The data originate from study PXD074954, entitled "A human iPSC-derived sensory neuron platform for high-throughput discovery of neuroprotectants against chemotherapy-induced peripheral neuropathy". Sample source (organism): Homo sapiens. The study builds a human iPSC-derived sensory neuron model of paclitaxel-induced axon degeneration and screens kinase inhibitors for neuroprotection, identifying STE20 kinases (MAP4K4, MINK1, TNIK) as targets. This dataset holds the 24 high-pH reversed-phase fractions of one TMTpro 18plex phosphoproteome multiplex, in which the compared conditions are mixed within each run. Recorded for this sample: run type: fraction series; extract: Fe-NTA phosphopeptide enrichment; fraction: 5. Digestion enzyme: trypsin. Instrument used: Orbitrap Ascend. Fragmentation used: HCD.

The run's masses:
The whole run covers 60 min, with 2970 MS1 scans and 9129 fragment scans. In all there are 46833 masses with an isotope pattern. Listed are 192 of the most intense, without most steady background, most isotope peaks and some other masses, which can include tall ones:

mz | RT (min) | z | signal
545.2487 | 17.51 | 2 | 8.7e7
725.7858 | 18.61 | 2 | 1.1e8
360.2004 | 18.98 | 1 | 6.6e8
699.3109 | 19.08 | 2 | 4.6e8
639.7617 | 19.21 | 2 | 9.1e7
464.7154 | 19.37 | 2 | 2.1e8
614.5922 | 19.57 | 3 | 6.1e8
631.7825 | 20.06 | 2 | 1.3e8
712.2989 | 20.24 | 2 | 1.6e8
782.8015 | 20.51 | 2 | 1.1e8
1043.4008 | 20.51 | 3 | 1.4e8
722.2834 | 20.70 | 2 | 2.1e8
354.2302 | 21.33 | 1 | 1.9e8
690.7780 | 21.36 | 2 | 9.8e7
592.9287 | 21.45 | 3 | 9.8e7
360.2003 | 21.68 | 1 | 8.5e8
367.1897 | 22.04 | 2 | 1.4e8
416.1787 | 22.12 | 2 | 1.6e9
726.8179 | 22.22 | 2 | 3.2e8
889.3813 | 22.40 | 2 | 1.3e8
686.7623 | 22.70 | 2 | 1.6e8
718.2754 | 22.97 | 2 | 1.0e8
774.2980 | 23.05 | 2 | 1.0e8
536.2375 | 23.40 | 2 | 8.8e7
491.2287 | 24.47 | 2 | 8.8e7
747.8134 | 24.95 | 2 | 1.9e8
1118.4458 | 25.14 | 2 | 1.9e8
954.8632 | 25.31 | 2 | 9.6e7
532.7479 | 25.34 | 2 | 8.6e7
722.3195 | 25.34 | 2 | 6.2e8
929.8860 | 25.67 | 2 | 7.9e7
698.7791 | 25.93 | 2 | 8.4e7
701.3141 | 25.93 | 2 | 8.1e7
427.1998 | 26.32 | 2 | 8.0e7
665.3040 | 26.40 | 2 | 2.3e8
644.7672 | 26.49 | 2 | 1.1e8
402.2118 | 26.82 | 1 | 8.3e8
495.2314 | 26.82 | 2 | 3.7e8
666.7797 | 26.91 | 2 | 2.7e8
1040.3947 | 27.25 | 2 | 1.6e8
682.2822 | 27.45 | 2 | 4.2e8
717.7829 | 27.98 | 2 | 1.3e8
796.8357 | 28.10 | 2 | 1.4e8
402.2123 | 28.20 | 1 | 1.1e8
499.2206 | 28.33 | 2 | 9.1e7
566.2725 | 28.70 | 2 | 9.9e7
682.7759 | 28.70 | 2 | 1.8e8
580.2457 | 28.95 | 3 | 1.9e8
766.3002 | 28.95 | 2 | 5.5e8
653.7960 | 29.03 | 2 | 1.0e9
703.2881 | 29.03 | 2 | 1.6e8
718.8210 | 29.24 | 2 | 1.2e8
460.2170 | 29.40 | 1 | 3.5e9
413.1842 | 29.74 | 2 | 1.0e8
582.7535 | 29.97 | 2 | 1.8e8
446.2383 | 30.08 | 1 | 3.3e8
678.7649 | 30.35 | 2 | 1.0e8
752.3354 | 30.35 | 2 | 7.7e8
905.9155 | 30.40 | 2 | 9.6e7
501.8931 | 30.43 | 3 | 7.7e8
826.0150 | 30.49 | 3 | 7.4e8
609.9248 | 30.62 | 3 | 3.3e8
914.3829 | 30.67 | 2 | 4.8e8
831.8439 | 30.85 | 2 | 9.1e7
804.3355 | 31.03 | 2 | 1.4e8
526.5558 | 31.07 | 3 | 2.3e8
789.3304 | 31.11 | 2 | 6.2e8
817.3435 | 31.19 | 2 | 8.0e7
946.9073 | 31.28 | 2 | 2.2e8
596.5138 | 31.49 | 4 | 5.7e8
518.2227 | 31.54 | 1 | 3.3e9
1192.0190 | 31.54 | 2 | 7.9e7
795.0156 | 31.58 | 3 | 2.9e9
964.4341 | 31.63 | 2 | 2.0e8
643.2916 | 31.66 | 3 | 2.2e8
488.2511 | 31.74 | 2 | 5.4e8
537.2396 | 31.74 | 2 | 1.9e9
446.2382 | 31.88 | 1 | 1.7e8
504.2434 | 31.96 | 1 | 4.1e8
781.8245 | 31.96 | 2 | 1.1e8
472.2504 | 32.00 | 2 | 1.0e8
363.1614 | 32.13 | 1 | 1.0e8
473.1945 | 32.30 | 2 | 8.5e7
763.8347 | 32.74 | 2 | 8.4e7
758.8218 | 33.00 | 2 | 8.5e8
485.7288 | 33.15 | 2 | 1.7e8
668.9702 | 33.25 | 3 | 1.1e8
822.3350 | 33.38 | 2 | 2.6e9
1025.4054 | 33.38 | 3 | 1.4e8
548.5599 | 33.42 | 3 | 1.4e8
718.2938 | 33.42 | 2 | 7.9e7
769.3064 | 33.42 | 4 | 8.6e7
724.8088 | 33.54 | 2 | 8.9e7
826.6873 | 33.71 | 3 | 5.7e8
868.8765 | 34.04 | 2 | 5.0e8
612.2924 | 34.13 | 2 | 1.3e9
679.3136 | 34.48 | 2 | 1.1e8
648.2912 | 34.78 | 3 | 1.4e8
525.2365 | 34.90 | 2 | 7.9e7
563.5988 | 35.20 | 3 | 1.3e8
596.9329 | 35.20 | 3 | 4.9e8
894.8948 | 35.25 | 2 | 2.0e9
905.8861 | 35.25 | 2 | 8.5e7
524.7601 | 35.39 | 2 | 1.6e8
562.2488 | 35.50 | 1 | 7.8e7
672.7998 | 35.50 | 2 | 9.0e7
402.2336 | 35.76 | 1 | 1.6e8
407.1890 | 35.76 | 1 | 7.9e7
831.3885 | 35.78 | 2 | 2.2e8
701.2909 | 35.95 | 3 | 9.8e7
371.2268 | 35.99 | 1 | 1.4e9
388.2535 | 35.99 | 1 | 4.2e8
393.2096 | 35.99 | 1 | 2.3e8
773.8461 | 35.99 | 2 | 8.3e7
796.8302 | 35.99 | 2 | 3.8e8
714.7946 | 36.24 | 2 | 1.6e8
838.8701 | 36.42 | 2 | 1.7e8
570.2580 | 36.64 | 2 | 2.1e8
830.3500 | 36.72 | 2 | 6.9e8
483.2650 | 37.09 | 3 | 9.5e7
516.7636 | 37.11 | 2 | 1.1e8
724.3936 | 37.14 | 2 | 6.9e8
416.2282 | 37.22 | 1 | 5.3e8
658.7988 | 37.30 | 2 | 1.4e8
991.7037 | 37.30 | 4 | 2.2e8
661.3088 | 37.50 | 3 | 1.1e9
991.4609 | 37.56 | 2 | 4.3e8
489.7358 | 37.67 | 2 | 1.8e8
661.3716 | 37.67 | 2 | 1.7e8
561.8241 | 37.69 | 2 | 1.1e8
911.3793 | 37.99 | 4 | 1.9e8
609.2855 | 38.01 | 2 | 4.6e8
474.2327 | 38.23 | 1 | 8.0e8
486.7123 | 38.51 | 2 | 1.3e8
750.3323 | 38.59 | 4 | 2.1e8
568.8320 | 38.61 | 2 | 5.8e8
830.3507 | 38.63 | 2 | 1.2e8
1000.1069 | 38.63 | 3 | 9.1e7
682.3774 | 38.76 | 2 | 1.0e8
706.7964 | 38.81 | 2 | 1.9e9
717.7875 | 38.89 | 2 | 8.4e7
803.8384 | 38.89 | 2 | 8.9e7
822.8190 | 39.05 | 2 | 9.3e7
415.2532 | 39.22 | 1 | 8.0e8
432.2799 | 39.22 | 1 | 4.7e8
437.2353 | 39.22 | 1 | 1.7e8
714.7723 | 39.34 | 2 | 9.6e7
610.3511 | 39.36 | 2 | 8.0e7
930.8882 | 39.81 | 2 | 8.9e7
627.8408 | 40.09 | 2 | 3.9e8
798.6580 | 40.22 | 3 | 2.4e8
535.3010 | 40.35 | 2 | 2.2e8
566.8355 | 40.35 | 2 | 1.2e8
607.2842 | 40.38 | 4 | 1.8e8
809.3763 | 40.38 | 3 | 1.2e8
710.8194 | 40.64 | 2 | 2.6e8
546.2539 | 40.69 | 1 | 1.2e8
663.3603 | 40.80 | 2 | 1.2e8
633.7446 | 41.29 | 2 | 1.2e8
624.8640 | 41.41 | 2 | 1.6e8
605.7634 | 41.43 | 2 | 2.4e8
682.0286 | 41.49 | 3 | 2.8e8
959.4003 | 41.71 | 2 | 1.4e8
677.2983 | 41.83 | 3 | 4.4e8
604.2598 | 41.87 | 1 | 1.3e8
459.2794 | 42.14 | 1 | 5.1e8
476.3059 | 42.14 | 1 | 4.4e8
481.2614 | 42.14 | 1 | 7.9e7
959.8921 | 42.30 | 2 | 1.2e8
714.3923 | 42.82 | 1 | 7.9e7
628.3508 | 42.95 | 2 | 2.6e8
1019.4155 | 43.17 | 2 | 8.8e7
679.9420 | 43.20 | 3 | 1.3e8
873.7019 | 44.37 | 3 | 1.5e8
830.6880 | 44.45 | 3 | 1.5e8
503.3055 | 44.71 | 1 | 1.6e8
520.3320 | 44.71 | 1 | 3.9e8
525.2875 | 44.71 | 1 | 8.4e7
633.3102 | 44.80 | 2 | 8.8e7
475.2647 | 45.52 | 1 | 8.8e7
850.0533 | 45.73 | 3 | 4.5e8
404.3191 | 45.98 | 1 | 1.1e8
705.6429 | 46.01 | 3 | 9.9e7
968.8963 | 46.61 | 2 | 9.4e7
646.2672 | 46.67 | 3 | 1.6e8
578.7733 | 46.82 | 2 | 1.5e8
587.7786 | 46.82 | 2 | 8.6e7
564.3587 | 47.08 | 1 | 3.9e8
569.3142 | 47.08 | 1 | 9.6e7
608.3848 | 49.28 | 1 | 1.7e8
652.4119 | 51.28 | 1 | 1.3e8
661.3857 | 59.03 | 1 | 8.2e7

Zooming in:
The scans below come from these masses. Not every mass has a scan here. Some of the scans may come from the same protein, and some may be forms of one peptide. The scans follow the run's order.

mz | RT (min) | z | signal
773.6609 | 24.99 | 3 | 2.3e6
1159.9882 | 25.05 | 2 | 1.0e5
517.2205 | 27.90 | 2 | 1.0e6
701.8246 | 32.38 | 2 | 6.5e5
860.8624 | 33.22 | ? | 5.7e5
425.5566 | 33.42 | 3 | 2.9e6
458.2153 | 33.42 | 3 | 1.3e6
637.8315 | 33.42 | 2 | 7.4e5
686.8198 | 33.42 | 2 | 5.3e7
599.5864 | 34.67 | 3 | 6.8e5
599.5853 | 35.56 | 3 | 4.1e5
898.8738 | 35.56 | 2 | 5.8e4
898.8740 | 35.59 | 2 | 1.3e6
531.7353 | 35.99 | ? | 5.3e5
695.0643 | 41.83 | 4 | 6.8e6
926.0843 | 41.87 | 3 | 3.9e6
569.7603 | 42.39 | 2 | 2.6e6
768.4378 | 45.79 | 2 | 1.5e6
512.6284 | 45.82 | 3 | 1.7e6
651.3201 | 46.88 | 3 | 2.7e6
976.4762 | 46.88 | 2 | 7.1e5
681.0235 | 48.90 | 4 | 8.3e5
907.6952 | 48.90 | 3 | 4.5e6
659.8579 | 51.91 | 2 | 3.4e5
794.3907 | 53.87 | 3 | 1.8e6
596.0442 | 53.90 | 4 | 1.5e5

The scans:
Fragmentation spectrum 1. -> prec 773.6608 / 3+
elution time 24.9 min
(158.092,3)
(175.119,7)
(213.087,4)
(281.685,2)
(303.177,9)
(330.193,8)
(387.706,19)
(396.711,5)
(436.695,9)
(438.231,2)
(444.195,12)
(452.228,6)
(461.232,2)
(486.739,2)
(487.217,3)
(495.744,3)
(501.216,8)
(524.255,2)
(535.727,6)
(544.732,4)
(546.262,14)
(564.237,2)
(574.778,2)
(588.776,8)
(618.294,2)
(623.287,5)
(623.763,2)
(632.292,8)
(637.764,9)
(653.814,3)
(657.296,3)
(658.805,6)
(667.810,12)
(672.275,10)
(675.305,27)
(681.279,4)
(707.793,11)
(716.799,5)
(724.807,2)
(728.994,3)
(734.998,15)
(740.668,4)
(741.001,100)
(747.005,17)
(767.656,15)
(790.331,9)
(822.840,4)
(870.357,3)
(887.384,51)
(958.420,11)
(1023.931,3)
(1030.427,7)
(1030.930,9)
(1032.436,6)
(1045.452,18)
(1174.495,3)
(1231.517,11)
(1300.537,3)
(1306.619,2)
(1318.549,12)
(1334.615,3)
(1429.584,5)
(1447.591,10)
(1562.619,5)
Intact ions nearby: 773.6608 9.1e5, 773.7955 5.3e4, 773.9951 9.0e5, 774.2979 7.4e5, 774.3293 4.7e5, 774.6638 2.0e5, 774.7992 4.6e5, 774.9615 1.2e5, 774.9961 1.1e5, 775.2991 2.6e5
Proposed peptide: (+304.21)-RES(+79.97)DESGESAPDEGGEGAR
ID confidence: 99%
Peak annotations:
158.092  y1-NH3
175.119  y1
213.087  internal PD
303.177  y3
330.193  b3-H3PO4^2
387.706  b4-H3PO4^2
436.695  b4^2
444.195  y9^2
452.228  b5-H3PO4^2
495.744  b6-H3PO4^2
501.216  b5^2
524.255  b7-H3PO4^2
535.727  b6-H2O^2
544.732  b6^2
546.262  y6
564.237  b7-H2O^2
588.776  b8-H3PO4^2
632.292  b9-H3PO4^2
637.764  b8^2
657.296  y7-H2O
667.810  b10-H3PO4^2
672.275  b9-H2O^2
675.305  y7
681.279  b9^2
707.793  b10-H2O^2
716.799  b10^2
741.001  p-H3PO4^3
767.656  p-H2O^3
790.331  y8
822.840  b12^2
870.357  y9-NH3
887.384  y9
958.420  y10
1045.452  y11
1174.495  y12
1231.517  y13
1300.537  y14-H2O
1318.549  y14
1334.615  b10-H3PO4
1429.584  y15-H2O
1447.591  y15
1562.619  y16

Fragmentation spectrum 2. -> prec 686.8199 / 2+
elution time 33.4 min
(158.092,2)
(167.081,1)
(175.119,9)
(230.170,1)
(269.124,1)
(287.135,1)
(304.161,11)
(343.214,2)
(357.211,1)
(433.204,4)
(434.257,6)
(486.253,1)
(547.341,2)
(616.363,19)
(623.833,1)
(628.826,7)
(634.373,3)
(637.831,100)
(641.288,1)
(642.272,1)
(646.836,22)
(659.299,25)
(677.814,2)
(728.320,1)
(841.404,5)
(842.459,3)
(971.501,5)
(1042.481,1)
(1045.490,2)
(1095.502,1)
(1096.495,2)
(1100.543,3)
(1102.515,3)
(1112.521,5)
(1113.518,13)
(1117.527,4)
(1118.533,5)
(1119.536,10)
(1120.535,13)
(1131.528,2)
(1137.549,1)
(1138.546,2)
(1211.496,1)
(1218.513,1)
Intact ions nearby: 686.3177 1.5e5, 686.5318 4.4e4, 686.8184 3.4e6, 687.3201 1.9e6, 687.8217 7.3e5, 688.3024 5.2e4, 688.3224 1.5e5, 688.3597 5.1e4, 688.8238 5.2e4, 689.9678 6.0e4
Proposed peptide: (+304.21)-ELS(+79.97)PEEER
ID confidence: 99%
Peak annotations:
158.092  y1-NH3
175.119  y1
287.135  y2-NH3
304.161  y2
433.204  y3
434.257  b1
547.341  b2
616.363  b3-H3PO4
637.831  p-H3PO4^2
641.288  y5-H2O
642.272  y5-NH3
659.299  y5
677.814  p-H2O^2
728.320  y6-H3PO4
841.404  y7-H3PO4
842.459  b5-H3PO4
971.501  b6-H3PO4
1100.543  b7-H3PO4

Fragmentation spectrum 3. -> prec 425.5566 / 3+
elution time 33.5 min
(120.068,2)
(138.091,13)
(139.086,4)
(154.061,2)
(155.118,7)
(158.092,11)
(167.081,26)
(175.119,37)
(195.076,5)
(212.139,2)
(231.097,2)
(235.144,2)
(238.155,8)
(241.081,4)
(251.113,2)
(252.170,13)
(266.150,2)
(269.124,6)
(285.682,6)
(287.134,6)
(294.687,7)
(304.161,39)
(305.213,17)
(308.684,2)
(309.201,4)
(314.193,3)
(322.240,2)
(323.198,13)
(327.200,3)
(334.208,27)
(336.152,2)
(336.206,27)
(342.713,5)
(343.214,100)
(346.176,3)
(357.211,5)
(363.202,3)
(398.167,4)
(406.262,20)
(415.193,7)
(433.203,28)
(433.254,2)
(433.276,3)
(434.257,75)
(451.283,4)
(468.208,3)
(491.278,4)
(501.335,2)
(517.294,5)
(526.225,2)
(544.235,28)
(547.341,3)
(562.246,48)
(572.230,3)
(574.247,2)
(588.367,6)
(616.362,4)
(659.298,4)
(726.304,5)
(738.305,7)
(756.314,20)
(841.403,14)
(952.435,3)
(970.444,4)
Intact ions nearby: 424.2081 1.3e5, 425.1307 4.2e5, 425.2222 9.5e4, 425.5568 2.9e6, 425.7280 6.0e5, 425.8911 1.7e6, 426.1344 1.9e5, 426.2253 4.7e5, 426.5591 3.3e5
Against scan 2, this peptide measures about 97.98 Da lighter. Recurring here: scan 2's b1, b2, y1, y2, y3 and y5.
Proposed peptide: (+304.21)-ELS(-18.01)PEEER
ID confidence: 90%
Peak annotations:
139.086  internal S(-18.01)P-CO
158.092  y1-NH3
167.081  internal S(-18.01)P
175.119  y1
287.134  y2-NH3
304.161  y2
305.213  whole tag
406.262  a1
415.193  y3-H2O
433.203  y3
434.257  b1
544.235  y4-H2O
547.341  b2
562.246  y4
588.367  a3
616.362  b3
659.298  y5
841.403  y7

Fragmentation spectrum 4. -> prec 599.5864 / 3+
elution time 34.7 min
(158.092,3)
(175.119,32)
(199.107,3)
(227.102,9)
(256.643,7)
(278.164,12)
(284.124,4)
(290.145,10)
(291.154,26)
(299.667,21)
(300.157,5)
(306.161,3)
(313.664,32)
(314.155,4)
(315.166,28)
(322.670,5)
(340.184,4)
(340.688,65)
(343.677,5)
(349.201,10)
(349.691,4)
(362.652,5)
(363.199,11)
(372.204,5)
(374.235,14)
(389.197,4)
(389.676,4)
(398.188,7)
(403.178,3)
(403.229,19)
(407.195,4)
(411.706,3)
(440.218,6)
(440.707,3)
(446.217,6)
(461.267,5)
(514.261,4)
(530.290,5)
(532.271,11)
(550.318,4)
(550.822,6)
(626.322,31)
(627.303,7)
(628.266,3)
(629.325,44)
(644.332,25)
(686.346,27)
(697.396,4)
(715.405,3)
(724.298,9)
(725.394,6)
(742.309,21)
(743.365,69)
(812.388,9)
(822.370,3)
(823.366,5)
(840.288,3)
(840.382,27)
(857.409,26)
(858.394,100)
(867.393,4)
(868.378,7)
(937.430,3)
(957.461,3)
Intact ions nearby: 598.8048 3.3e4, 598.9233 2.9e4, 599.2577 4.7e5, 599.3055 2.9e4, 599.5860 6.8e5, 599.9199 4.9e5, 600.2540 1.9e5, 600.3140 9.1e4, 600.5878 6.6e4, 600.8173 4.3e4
Proposed peptide: (+304.21)-S(+79.97)S(+79.97)SNVN(+0.98)GGPELDR
ID confidence: 90%
Peak annotations:
158.092  y1-NH3
175.119  y1
199.107  internal PE-CO
227.102  internal PE
284.124  internal GPE
290.145  y2
306.161  y5-H2O^2
315.166  y5^2
340.184  internal PEL
343.677  y6^2
403.229  y3
514.261  y4-H2O
532.271  y4
628.266  b3-H3PO4
629.325  y5
686.346  y6
742.309  b4-H3PO4
743.365  y7
840.288  b4
840.382  y8-H2O
858.394  y8
957.461  y9

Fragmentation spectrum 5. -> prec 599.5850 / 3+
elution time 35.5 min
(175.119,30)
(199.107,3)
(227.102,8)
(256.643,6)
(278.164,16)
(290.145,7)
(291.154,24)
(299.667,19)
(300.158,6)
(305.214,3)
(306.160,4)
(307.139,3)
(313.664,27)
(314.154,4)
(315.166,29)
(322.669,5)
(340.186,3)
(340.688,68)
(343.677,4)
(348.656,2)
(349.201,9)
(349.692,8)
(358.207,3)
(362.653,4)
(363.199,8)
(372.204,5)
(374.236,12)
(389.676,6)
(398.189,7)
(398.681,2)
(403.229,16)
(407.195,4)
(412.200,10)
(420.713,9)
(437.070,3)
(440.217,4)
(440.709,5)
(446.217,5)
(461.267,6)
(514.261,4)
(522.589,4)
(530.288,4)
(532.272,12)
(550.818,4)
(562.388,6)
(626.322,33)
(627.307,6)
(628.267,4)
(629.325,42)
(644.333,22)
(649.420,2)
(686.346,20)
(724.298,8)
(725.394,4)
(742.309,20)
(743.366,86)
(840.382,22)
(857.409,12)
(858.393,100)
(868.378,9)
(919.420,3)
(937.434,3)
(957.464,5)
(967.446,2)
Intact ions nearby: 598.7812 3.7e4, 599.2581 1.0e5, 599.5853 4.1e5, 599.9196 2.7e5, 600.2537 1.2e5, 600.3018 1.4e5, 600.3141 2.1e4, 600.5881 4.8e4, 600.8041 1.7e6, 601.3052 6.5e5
The same precursor as scan 4. A modification may sit on another residue here, which would move the fragments between the two sites. Shared peaks include that scan's y4, y5, y5^2, y6, y6^2, y7, y8 and y9.
Proposed peptide: (+304.21)-S(+79.97)SS(+79.97)NVN(+0.98)GGPELDR
ID confidence: 90%
Peak annotations:
175.119  y1
199.107  internal PE-CO
227.102  internal PE
290.145  y2
305.214  whole tag
306.160  y5-H2O^2
315.166  y5^2
340.186  internal PEL
343.677  y6^2
403.229  y3
461.267  b2-H3PO4
514.261  y4-H2O
532.272  y4
628.267  b3-H3PO4
629.325  y5
686.346  y6
742.309  b4-H3PO4
743.366  y7
840.382  y8-H2O
858.393  y8
957.464  y9

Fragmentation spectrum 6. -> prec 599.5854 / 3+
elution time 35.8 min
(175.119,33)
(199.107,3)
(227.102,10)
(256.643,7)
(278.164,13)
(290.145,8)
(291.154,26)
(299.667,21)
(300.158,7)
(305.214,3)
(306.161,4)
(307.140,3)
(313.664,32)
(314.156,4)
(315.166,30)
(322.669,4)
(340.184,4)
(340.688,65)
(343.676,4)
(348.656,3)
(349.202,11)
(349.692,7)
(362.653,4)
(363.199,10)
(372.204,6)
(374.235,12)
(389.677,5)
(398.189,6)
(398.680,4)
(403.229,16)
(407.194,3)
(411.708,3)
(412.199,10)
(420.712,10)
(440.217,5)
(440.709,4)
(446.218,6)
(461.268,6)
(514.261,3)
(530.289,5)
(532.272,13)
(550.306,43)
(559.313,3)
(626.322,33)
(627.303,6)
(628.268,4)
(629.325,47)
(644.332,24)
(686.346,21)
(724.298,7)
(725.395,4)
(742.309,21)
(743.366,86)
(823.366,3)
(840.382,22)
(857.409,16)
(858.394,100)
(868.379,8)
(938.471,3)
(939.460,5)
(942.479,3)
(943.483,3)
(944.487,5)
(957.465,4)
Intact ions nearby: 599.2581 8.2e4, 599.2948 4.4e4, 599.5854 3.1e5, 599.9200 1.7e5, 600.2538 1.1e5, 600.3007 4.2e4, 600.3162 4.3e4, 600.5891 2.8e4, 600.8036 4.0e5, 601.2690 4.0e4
The same precursor as scan 5 and at about the same time. A modification may sit on another residue here, which would move the fragments between the two sites. Recurring here: scan 5's y4, y5, y5^2, y6, y6^2, y7, y8 and y9.
Proposed peptide: (+304.21)-SS(+79.97)S(+79.97)NVN(+0.98)GGPELDR
ID confidence: 90%
Peak annotations:
175.119  y1
199.107  internal PE-CO
227.102  internal PE
290.145  y2
305.214  whole tag
306.161  y5-H2O^2
315.166  y5^2
340.184  internal PEL
343.676  y6^2
403.229  y3
461.268  b2-H3PO4
514.261  y4-H2O
532.272  y4
628.268  b3-H3PO4
629.325  y5
686.346  y6
742.309  b4-H3PO4
743.366  y7
840.382  y8-H2O
858.394  y8
939.460  y9-H2O
957.465  y9

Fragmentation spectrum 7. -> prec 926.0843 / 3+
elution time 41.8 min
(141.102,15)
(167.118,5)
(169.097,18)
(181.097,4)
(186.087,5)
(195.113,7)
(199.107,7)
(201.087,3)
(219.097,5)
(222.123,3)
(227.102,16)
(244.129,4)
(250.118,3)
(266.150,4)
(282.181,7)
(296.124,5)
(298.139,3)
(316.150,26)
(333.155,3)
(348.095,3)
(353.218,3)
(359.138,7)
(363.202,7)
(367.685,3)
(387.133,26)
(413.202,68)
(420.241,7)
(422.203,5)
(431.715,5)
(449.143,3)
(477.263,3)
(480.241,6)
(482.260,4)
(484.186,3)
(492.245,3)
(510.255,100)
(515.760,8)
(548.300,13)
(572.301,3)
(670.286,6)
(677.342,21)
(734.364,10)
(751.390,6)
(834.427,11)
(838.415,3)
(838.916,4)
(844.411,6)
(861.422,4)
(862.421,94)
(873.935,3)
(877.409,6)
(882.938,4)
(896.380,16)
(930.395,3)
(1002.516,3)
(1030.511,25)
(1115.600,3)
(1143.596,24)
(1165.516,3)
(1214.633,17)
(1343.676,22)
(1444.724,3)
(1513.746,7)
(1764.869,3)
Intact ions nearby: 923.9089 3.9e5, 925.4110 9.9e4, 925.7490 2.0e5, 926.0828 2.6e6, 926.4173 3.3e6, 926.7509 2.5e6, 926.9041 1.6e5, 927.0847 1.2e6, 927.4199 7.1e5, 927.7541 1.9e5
Proposed peptide: (+304.21)-DGAEGQPALAETS(+79.97)PTAPEC(+57.02)PPPAE
ID confidence: 95%
Peak annotations:
141.102  internal PA-CO
167.118  internal PP-CO
169.097  internal PA
181.097  internal PT-H2O
186.087  internal GQ
195.113  internal PP
199.107  internal PT
201.087  y2-H2O
219.097  y2
227.102  internal PE
266.150  internal PPA
282.181  internal PAL
298.139  y3-H2O
316.150  y3
353.218  internal PALA
363.202  internal PPPA
387.133  internal PEC(+57.02)
413.202  y4
420.241  b1
477.263  b2
482.260  internal PALAE
484.186  internal PEC(+57.02)P
492.245  y5-H2O
510.255  y5
548.300  b3
670.286  y6
677.342  b4
734.364  b5
834.427  a6
844.411  b6-H2O
862.421  b6
896.380  y8
1002.516  a8
1030.511  b8
1115.600  a9
1143.596  b9
1165.516  y11
1214.633  b10
1343.676  b11
1444.724  b12
1513.746  b13-H3PO4

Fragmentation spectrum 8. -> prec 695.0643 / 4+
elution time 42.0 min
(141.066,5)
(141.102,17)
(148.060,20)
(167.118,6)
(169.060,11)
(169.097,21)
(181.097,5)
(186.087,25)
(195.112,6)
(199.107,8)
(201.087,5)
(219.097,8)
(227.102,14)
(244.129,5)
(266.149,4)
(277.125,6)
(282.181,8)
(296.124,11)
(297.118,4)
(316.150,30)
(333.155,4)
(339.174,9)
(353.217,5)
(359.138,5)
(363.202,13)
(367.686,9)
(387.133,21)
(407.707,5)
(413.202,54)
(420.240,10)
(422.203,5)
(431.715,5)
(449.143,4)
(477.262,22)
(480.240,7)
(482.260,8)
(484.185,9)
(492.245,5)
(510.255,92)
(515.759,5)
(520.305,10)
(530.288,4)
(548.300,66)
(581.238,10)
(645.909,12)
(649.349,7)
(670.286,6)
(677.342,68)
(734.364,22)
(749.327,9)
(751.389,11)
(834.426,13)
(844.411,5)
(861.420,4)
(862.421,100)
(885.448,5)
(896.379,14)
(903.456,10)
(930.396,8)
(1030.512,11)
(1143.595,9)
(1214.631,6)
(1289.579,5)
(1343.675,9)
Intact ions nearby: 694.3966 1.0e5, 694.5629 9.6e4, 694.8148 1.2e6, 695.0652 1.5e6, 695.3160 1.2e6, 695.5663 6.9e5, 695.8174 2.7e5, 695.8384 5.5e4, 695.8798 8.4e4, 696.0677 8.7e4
Proposed peptide: (+304.21)-DGAEGQPALAETS(+79.97)PTAPEC(+57.02)PPPAE with an M+1 precursor
ID confidence: 80%
Lower-ranked matches: (+304.21)-DGAEGQPALAETSPT(+79.97)APEC(+57.02)PPPAE with an M+1 precursor 10%; (+304.21)-DGAEGQPALAET(+79.97)SPTAPEC(+57.02)PPPAE with an M+1 precursor 5%
Too few site-determining ions to place the modification firmly.
Peak annotations under the best match:
141.102  internal PA-CO
148.060  y1
167.118  internal PP-CO
169.097  internal PA
181.097  internal PT-H2O
186.087  internal GQ
195.112  internal PP
199.107  internal PT
201.087  y2-H2O
219.097  y2
227.102  internal PE
266.149  internal PPA
282.181  internal PAL
316.150  y3
353.217  internal PALA
363.202  internal PPPA
387.133  internal PEC(+57.02)
413.202  y4
420.240  b1
477.262  b2
482.260  internal PALAE
484.185  internal PEC(+57.02)P
492.245  y5-H2O
510.255  y5
520.305  a3
530.288  b3-H2O
548.300  b3
581.238  internal PEC(+57.02)PP
649.349  a4
670.286  y6
677.342  b4
734.364  b5
834.426  a6
844.411  b6-H2O
862.421  b6
896.379  y8
1030.512  b8
1143.595  b9
1214.631  b10
1343.675  b11

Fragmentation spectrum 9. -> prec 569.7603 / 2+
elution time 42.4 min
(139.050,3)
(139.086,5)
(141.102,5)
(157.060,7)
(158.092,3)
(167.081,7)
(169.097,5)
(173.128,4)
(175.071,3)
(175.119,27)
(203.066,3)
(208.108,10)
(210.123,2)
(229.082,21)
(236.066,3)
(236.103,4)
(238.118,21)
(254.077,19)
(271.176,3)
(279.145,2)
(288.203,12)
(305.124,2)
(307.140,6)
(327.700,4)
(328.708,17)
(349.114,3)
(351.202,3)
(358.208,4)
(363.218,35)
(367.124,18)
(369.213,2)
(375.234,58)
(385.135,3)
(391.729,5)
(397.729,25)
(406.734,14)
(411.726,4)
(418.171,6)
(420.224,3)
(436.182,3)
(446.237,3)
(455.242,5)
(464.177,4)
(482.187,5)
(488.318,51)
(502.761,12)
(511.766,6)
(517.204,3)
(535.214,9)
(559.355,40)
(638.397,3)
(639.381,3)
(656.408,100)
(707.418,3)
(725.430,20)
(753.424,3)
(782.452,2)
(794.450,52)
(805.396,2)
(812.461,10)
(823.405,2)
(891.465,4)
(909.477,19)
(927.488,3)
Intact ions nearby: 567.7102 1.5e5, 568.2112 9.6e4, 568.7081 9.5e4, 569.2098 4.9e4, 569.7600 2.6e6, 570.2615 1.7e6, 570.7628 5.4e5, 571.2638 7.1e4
Proposed peptide: (+42.01)-ADSS(+79.97)PALSLR
ID confidence: 99%
Peak annotations:
141.102  internal PA-CO
158.092  y1-NH3
169.097  internal PA
175.071  internal DS-CO
175.119  y1
203.066  internal DS
229.082  b2
271.176  y2-NH3
288.203  y2
328.708  y6^2
358.208  y3-NH3
363.218  y7-H3PO4^2
369.213  internal PALS
375.234  y3
385.135  b4-H3PO4
406.734  y8-H3PO4^2
482.187  b5-H3PO4
488.318  y4
559.355  y5
638.397  y6-H2O
639.381  y6-NH3
656.408  y6
725.430  y7-H3PO4
805.396  y7-H2O
812.461  y8-H3PO4
823.405  y7
927.488  y9-H3PO4

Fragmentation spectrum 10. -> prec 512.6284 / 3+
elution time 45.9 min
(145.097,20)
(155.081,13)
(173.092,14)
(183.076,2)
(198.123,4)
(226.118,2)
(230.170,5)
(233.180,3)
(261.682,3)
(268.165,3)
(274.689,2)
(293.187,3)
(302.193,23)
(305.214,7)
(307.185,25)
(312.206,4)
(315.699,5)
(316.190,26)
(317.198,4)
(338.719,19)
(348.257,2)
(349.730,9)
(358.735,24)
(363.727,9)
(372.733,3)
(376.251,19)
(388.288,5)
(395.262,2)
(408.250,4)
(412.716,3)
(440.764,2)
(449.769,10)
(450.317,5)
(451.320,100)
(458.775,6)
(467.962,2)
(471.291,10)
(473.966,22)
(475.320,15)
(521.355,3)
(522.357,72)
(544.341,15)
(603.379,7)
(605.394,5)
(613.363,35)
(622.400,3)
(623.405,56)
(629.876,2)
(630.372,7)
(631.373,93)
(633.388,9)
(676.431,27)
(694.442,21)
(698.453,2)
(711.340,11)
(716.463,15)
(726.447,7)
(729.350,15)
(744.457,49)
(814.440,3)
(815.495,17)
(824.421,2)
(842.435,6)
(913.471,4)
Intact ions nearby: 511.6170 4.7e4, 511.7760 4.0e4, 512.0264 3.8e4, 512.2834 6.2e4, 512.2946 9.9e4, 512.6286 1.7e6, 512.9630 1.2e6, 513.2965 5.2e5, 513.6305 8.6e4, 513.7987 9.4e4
Proposed peptide: (+304.21)-AVS(+79.97)SLATAK(+304.21)
ID confidence: 95%
Peak annotations:
145.097  internal AT-CO
155.081  internal AT-H2O
173.092  internal AT
261.682  y2^2
305.214  whole tag
312.206  y3^2
338.719  y4-H2O^2
348.257  a1
376.251  b1
395.262  y5-H2O^2
451.320  y1
475.320  b2
522.357  y2
544.341  b3-H3PO4
605.394  y3-H2O
623.405  y3
631.373  b4-H3PO4
676.431  y4-H2O
694.442  y4
711.340  b4-H2O
729.350  b4
744.457  b5-H3PO4
814.440  a5
815.495  b6-H3PO4
824.421  b5-H2O
842.435  b5
913.471  b6

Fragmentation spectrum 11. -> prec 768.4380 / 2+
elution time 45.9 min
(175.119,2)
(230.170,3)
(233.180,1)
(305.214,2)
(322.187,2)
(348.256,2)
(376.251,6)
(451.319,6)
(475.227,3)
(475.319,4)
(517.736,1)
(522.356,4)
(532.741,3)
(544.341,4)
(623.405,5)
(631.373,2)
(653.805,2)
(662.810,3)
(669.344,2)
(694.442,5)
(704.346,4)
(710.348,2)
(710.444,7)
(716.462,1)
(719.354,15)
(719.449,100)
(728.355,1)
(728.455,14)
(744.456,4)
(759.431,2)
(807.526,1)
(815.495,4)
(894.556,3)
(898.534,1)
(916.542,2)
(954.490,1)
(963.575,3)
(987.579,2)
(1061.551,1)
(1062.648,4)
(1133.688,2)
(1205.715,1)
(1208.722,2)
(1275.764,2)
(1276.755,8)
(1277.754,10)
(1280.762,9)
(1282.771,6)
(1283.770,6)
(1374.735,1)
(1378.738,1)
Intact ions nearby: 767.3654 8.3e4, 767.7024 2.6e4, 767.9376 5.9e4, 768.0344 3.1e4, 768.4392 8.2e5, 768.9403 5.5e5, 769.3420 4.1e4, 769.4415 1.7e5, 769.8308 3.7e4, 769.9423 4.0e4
Same neutral mass as scan 10, at another charge and at about the same time. Shared peaks include scan 10's b1, b2, y1, y2, y3 and y4.
Proposed peptide: (+304.21)-AVS(+79.97)SLATAK(+304.21)
ID confidence: 98%
Peak annotations:
305.214  whole tag
348.256  a1
376.251  b1
451.319  y1
475.319  b2
522.356  y2
544.341  b3-H3PO4
623.405  y3
631.373  b4-H3PO4
694.442  y4
719.449  p-H3PO4^2
744.456  b5-H3PO4
759.431  p-H2O^2
807.526  y5
815.495  b6-H3PO4
894.556  y6
916.542  b7-H3PO4
963.575  y7-H3PO4
987.579  b8-H3PO4
1061.551  y7
1062.648  y8-H3PO4

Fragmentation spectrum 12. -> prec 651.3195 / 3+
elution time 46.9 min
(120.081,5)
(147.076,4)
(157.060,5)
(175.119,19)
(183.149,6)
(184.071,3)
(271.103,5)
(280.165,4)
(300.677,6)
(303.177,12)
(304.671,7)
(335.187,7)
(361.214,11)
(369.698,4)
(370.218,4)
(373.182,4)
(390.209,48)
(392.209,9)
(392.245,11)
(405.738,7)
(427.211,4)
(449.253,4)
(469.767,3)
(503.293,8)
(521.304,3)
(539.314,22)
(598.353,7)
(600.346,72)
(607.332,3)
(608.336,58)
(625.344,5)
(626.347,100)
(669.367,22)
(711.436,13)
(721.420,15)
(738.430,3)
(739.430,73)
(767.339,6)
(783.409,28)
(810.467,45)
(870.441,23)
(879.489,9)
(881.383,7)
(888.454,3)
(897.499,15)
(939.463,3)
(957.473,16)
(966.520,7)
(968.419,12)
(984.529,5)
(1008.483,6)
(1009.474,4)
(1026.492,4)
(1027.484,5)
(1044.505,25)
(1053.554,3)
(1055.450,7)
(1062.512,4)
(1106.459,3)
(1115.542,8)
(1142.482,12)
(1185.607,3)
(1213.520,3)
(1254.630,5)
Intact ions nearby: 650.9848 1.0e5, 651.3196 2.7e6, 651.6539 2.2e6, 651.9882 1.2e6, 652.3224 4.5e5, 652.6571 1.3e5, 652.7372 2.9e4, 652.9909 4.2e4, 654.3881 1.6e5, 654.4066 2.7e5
Proposed peptide: (+304.21)-SFSLASSSNS(+79.97)PISQR
ID confidence: 99%
Peak annotations:
120.081  imm. F
175.119  y1
300.677  y5^2
303.177  y2
335.187  y6-H3PO4^2
373.182  y3-NH3
390.209  y3
392.209  y7-H3PO4^2
392.245  b1
503.293  y4
521.304  b2-H2O
539.314  b2
598.353  a3
600.346  y5
608.336  b3-H2O
626.347  b3
669.367  y6-H3PO4
711.436  a4
721.420  b4-H2O
739.430  b4
767.339  y6
783.409  y7-H3PO4
810.467  b5
870.441  y8-H3PO4
879.489  b6-H2O
881.383  y7
897.499  b6
957.473  y9-H3PO4
966.520  b7-H2O
968.419  y8
984.529  b7
1044.505  y10-H3PO4
1053.554  b8-H2O
1055.450  y9
1115.542  y11-H3PO4
1142.482  y10
1185.607  b9
1213.520  y11
1254.630  b10-H3PO4

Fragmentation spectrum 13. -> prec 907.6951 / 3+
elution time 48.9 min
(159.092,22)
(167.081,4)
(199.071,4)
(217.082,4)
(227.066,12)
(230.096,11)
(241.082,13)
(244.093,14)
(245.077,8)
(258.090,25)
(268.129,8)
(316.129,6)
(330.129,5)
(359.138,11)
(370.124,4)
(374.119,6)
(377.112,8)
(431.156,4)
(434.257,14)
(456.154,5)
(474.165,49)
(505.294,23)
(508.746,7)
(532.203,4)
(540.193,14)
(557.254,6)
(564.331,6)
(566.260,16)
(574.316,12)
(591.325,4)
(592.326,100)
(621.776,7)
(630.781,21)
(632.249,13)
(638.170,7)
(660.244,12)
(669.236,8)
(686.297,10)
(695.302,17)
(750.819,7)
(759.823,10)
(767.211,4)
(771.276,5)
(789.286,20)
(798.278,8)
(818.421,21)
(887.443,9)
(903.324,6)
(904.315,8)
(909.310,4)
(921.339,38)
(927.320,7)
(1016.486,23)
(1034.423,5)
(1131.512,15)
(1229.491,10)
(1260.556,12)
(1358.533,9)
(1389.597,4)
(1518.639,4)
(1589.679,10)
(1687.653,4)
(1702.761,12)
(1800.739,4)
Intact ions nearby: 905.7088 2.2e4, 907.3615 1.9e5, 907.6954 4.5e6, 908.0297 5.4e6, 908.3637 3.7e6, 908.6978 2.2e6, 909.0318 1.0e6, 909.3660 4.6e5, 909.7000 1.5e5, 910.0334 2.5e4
Proposed peptide: (+304.21)-EASPES(+79.97)EDEEEALPC(+57.02)TDWEN
ID confidence: 99%
Peak annotations:
159.092  imm. W
199.071  internal TD-H2O
217.082  internal TD
230.096  internal PC(+57.02)-CO
244.093  y2-H2O
245.077  y2-NH3
258.090  internal PC(+57.02)
316.129  internal WE
330.129  internal EEA
359.138  internal PC(+57.02)T
374.119  internal EDE
377.112  internal C(+57.02)TD
431.156  y3-NH3
434.257  b1
474.165  internal PC(+57.02)TD
505.294  b2
532.203  internal TDWE
564.331  a3
574.316  b3-H2O
592.326  b3
638.170  internal PES(+79.97)ED
660.244  internal PC(+57.02)TDW
767.211  internal PES(+79.97)EDE
789.286  internal PC(+57.02)TDWE
818.421  b5
887.443  b6-H3PO4
903.324  y7-H2O
904.315  y7-NH3
921.339  y7
1016.486  b7-H3PO4
1034.423  y8
1131.512  b8-H3PO4
1229.491  b8
1260.556  b9-H3PO4
1358.533  b9
1389.597  b10-H3PO4
1518.639  b11-H3PO4
1589.679  b12-H3PO4
1687.653  b12
1702.761  b13-H3PO4
1800.739  b13

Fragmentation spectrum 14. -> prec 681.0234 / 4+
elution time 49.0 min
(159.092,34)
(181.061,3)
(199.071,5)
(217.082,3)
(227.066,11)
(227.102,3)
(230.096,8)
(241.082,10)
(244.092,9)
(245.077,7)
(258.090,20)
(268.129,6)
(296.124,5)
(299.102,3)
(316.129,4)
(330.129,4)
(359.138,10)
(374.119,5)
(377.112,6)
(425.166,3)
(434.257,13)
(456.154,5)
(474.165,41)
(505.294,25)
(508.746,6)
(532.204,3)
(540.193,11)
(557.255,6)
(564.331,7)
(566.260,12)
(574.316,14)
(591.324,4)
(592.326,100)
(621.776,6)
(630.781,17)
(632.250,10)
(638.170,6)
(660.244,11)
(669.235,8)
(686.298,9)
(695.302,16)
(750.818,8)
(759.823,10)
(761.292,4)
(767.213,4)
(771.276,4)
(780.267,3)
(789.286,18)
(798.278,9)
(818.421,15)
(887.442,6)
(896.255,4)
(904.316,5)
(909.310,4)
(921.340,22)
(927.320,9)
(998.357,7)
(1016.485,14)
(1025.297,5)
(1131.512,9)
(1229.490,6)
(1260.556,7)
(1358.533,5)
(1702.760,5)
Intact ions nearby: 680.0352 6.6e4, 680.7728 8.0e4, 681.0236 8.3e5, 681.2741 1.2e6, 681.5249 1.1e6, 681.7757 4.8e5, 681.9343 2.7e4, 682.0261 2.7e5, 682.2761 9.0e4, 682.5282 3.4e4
The same neutral mass as scan 13, in a different charge state and at about the same time. The peaks in common include that scan's b1, b2, b3, b5, b8, b9 and y7.
Proposed peptide: (+304.21)-EASPES(+79.97)EDEEEALPC(+57.02)TDWEN
ID confidence: 90%
Peak annotations:
159.092  imm. W
199.071  internal TD-H2O
217.082  internal TD
227.102  internal PE
230.096  internal PC(+57.02)-CO
244.092  y2-H2O
245.077  y2-NH3
258.090  internal PC(+57.02)
316.129  internal WE
330.129  internal EEA
359.138  internal PC(+57.02)T
374.119  internal EDE
377.112  internal C(+57.02)TD
434.257  b1
474.165  internal PC(+57.02)TD
505.294  b2
532.204  internal TDWE
564.331  a3
574.316  b3-H2O
592.326  b3
638.170  internal PES(+79.97)ED
660.244  internal PC(+57.02)TDW
767.213  internal PES(+79.97)EDE
789.286  internal PC(+57.02)TDWE
818.421  b5
887.442  b6-H3PO4
904.316  y7-NH3
921.340  y7
1016.485  b7-H3PO4
1131.512  b8-H3PO4
1229.490  b8
1260.556  b9-H3PO4
1358.533  b9
1702.760  b13-H3PO4

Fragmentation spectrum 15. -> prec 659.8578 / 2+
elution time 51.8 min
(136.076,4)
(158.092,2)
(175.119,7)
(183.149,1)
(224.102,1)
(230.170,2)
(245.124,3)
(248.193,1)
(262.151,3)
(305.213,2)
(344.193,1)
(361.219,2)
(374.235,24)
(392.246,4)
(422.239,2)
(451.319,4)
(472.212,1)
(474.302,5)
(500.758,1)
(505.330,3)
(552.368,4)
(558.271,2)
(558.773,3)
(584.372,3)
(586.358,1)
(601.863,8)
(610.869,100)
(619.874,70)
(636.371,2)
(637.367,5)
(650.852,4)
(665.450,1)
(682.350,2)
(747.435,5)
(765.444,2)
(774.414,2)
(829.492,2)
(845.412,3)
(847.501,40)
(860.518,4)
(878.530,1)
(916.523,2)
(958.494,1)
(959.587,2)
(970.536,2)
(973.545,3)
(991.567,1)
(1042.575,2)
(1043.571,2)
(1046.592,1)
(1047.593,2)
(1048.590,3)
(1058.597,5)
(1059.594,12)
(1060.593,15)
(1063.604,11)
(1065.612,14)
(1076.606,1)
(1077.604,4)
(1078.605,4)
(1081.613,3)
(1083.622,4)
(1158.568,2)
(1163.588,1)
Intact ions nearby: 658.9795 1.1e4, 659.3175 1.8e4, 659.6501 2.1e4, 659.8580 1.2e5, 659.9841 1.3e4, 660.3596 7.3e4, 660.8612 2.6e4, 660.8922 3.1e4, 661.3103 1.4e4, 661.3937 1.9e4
Proposed peptide: (+304.21)-S(+79.97)PLYLVSR
ID confidence: 99%
Peak annotations:
136.076  imm. Y
158.092  y1-NH3
175.119  y1
245.124  y2-NH3
262.151  y2
305.213  whole tag
344.193  y3-NH3
361.219  y3
472.212  b1
474.302  y4
584.372  b3-H3PO4
586.358  internal PLYLV
610.869  p-H3PO4^2
637.367  y5
650.852  p-H2O^2
682.350  b3
747.435  b4-H3PO4
829.492  y7-H2O
845.412  b4
847.501  y7
860.518  b5-H3PO4
958.494  b5
959.587  b6-H3PO4

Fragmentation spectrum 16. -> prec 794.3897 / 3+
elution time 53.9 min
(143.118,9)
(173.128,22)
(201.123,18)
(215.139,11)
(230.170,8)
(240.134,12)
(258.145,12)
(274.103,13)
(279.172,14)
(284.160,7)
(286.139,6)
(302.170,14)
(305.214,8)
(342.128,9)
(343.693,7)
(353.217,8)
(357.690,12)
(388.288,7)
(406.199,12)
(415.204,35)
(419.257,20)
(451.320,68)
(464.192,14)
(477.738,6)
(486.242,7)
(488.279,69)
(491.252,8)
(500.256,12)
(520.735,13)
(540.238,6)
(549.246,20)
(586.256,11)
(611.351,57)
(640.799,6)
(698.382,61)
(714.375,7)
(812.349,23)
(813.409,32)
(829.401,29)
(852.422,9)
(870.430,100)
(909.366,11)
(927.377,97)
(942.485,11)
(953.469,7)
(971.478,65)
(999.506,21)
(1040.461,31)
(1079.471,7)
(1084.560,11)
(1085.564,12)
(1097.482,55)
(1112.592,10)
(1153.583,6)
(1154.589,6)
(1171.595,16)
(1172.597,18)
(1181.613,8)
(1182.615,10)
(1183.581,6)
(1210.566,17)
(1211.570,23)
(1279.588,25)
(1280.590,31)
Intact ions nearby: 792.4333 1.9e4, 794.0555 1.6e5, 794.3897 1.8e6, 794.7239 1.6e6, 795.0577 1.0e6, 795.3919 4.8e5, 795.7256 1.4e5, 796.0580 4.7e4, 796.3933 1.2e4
Proposed peptide: (+304.21)-NS(+79.97)PEDLGLSLTGDSC(+57.02)K(+304.21)
ID confidence: 99%
Peak annotations:
173.128  internal LS-CO
201.123  internal LS
215.139  internal LT
240.134  internal GLS-H2O
258.145  internal GLS
274.103  internal TGD
284.160  internal SLT-H2O
286.139  internal DLG
302.170  internal SLT
305.214  whole tag
342.128  internal PED
419.257  b1
451.320  y1
486.242  y6^2
488.279  b2-H3PO4
586.256  b2
611.351  y2
698.382  y3
714.375  b4-H3PO4
812.349  b4
813.409  y4
829.401  b5-H3PO4
852.422  y5-H2O
870.430  y5
909.366  b5-H2O
927.377  b5
942.485  b6-H3PO4
953.469  y6-H2O
971.478  y6
999.506  b7-H3PO4
1040.461  b6
1079.471  b7-H2O
1084.560  y7
1085.564  y7+i
1097.482  b7
1112.592  b8-H3PO4
1153.583  y8-H2O
1154.589  y8-H2O+i
1171.595  y8
1172.597  y8+i
1210.566  b8
1211.570  b8+i
1279.588  b9-H2O
1280.590  b9-H2O+i

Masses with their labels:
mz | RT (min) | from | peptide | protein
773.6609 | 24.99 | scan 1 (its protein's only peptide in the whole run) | (+304.21)-RES(+79.97)DESGESAPDEGGEGAR | ATG9A (rests on one peptide)
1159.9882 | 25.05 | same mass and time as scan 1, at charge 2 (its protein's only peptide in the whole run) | (+304.21)-RES(+79.97)DESGESAPDEGGEGAR | ATG9A (rests on one peptide)
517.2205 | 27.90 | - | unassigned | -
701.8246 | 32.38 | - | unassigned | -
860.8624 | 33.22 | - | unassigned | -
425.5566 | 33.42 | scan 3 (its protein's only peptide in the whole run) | (+304.21)-ELS(-18.01)PEEER | GYG2 (rests on one peptide)
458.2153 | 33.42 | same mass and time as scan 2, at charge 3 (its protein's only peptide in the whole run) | (+304.21)-ELS(+79.97)PEEER | GYG2 (rests on one peptide)
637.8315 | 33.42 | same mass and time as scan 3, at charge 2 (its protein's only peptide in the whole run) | (+304.21)-ELS(-18.01)PEEER | GYG2 (rests on one peptide)
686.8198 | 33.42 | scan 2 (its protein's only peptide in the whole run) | (+304.21)-ELS(+79.97)PEEER | GYG2 (rests on one peptide)
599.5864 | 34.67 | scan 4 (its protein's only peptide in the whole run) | (+304.21)-S(+79.97)S(+79.97)SNVN(+0.98)GGPELDR | DCLK2 (rests on one peptide)
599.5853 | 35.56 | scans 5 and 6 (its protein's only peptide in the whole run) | (+304.21)-S(+79.97)SS(+79.97)NVN(+0.98)GGPELDR | DCLK2 (rests on one peptide)
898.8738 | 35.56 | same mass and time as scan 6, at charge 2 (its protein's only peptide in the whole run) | (+304.21)-SS(+79.97)S(+79.97)NVN(+0.98)GGPELDR | DCLK2 (rests on one peptide)
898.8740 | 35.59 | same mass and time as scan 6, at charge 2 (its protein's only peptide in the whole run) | (+304.21)-SS(+79.97)S(+79.97)NVN(+0.98)GGPELDR | DCLK2 (rests on one peptide)
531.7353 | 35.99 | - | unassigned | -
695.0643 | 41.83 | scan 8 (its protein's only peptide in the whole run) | (+304.21)-DGAEGQPALAETS(+79.97)PTAPEC(+57.02)PPPAE with an M+1 precursor (site uncertain) | ZBTB17 (rests on one peptide)
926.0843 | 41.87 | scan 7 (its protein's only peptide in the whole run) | (+304.21)-DGAEGQPALAETS(+79.97)PTAPEC(+57.02)PPPAE | ZBTB17 (rests on one peptide)
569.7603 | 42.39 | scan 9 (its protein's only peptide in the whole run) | (+42.01)-ADSS(+79.97)PALSLR | LYSMD2 (rests on one peptide)
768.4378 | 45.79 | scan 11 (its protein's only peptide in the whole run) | (+304.21)-AVS(+79.97)SLATAK(+304.21) | DCLK1 (rests on one peptide)
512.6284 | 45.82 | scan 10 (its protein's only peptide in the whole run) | (+304.21)-AVS(+79.97)SLATAK(+304.21) | DCLK1 (rests on one peptide)
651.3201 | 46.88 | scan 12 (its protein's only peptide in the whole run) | (+304.21)-SFSLASSSNS(+79.97)PISQR | OSBPL11 (rests on one peptide)
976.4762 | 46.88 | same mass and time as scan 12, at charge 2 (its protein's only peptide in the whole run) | (+304.21)-SFSLASSSNS(+79.97)PISQR | OSBPL11 (rests on one peptide)
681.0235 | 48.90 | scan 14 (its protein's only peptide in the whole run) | (+304.21)-EASPES(+79.97)EDEEEALPC(+57.02)TDWEN | JMY (rests on one peptide)
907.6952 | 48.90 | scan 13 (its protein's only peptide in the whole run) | (+304.21)-EASPES(+79.97)EDEEEALPC(+57.02)TDWEN | JMY (rests on one peptide)
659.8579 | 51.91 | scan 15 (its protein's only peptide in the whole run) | (+304.21)-S(+79.97)PLYLVSR | AHCTF1 (rests on one peptide)
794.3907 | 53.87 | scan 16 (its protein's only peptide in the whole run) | (+304.21)-NS(+79.97)PEDLGLSLTGDSC(+57.02)K(+304.21) | TP53BP1 (rests on one peptide)
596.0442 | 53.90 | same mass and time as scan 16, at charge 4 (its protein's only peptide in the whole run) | (+304.21)-NS(+79.97)PEDLGLSLTGDSC(+57.02)K(+304.21) | TP53BP1 (rests on one peptide)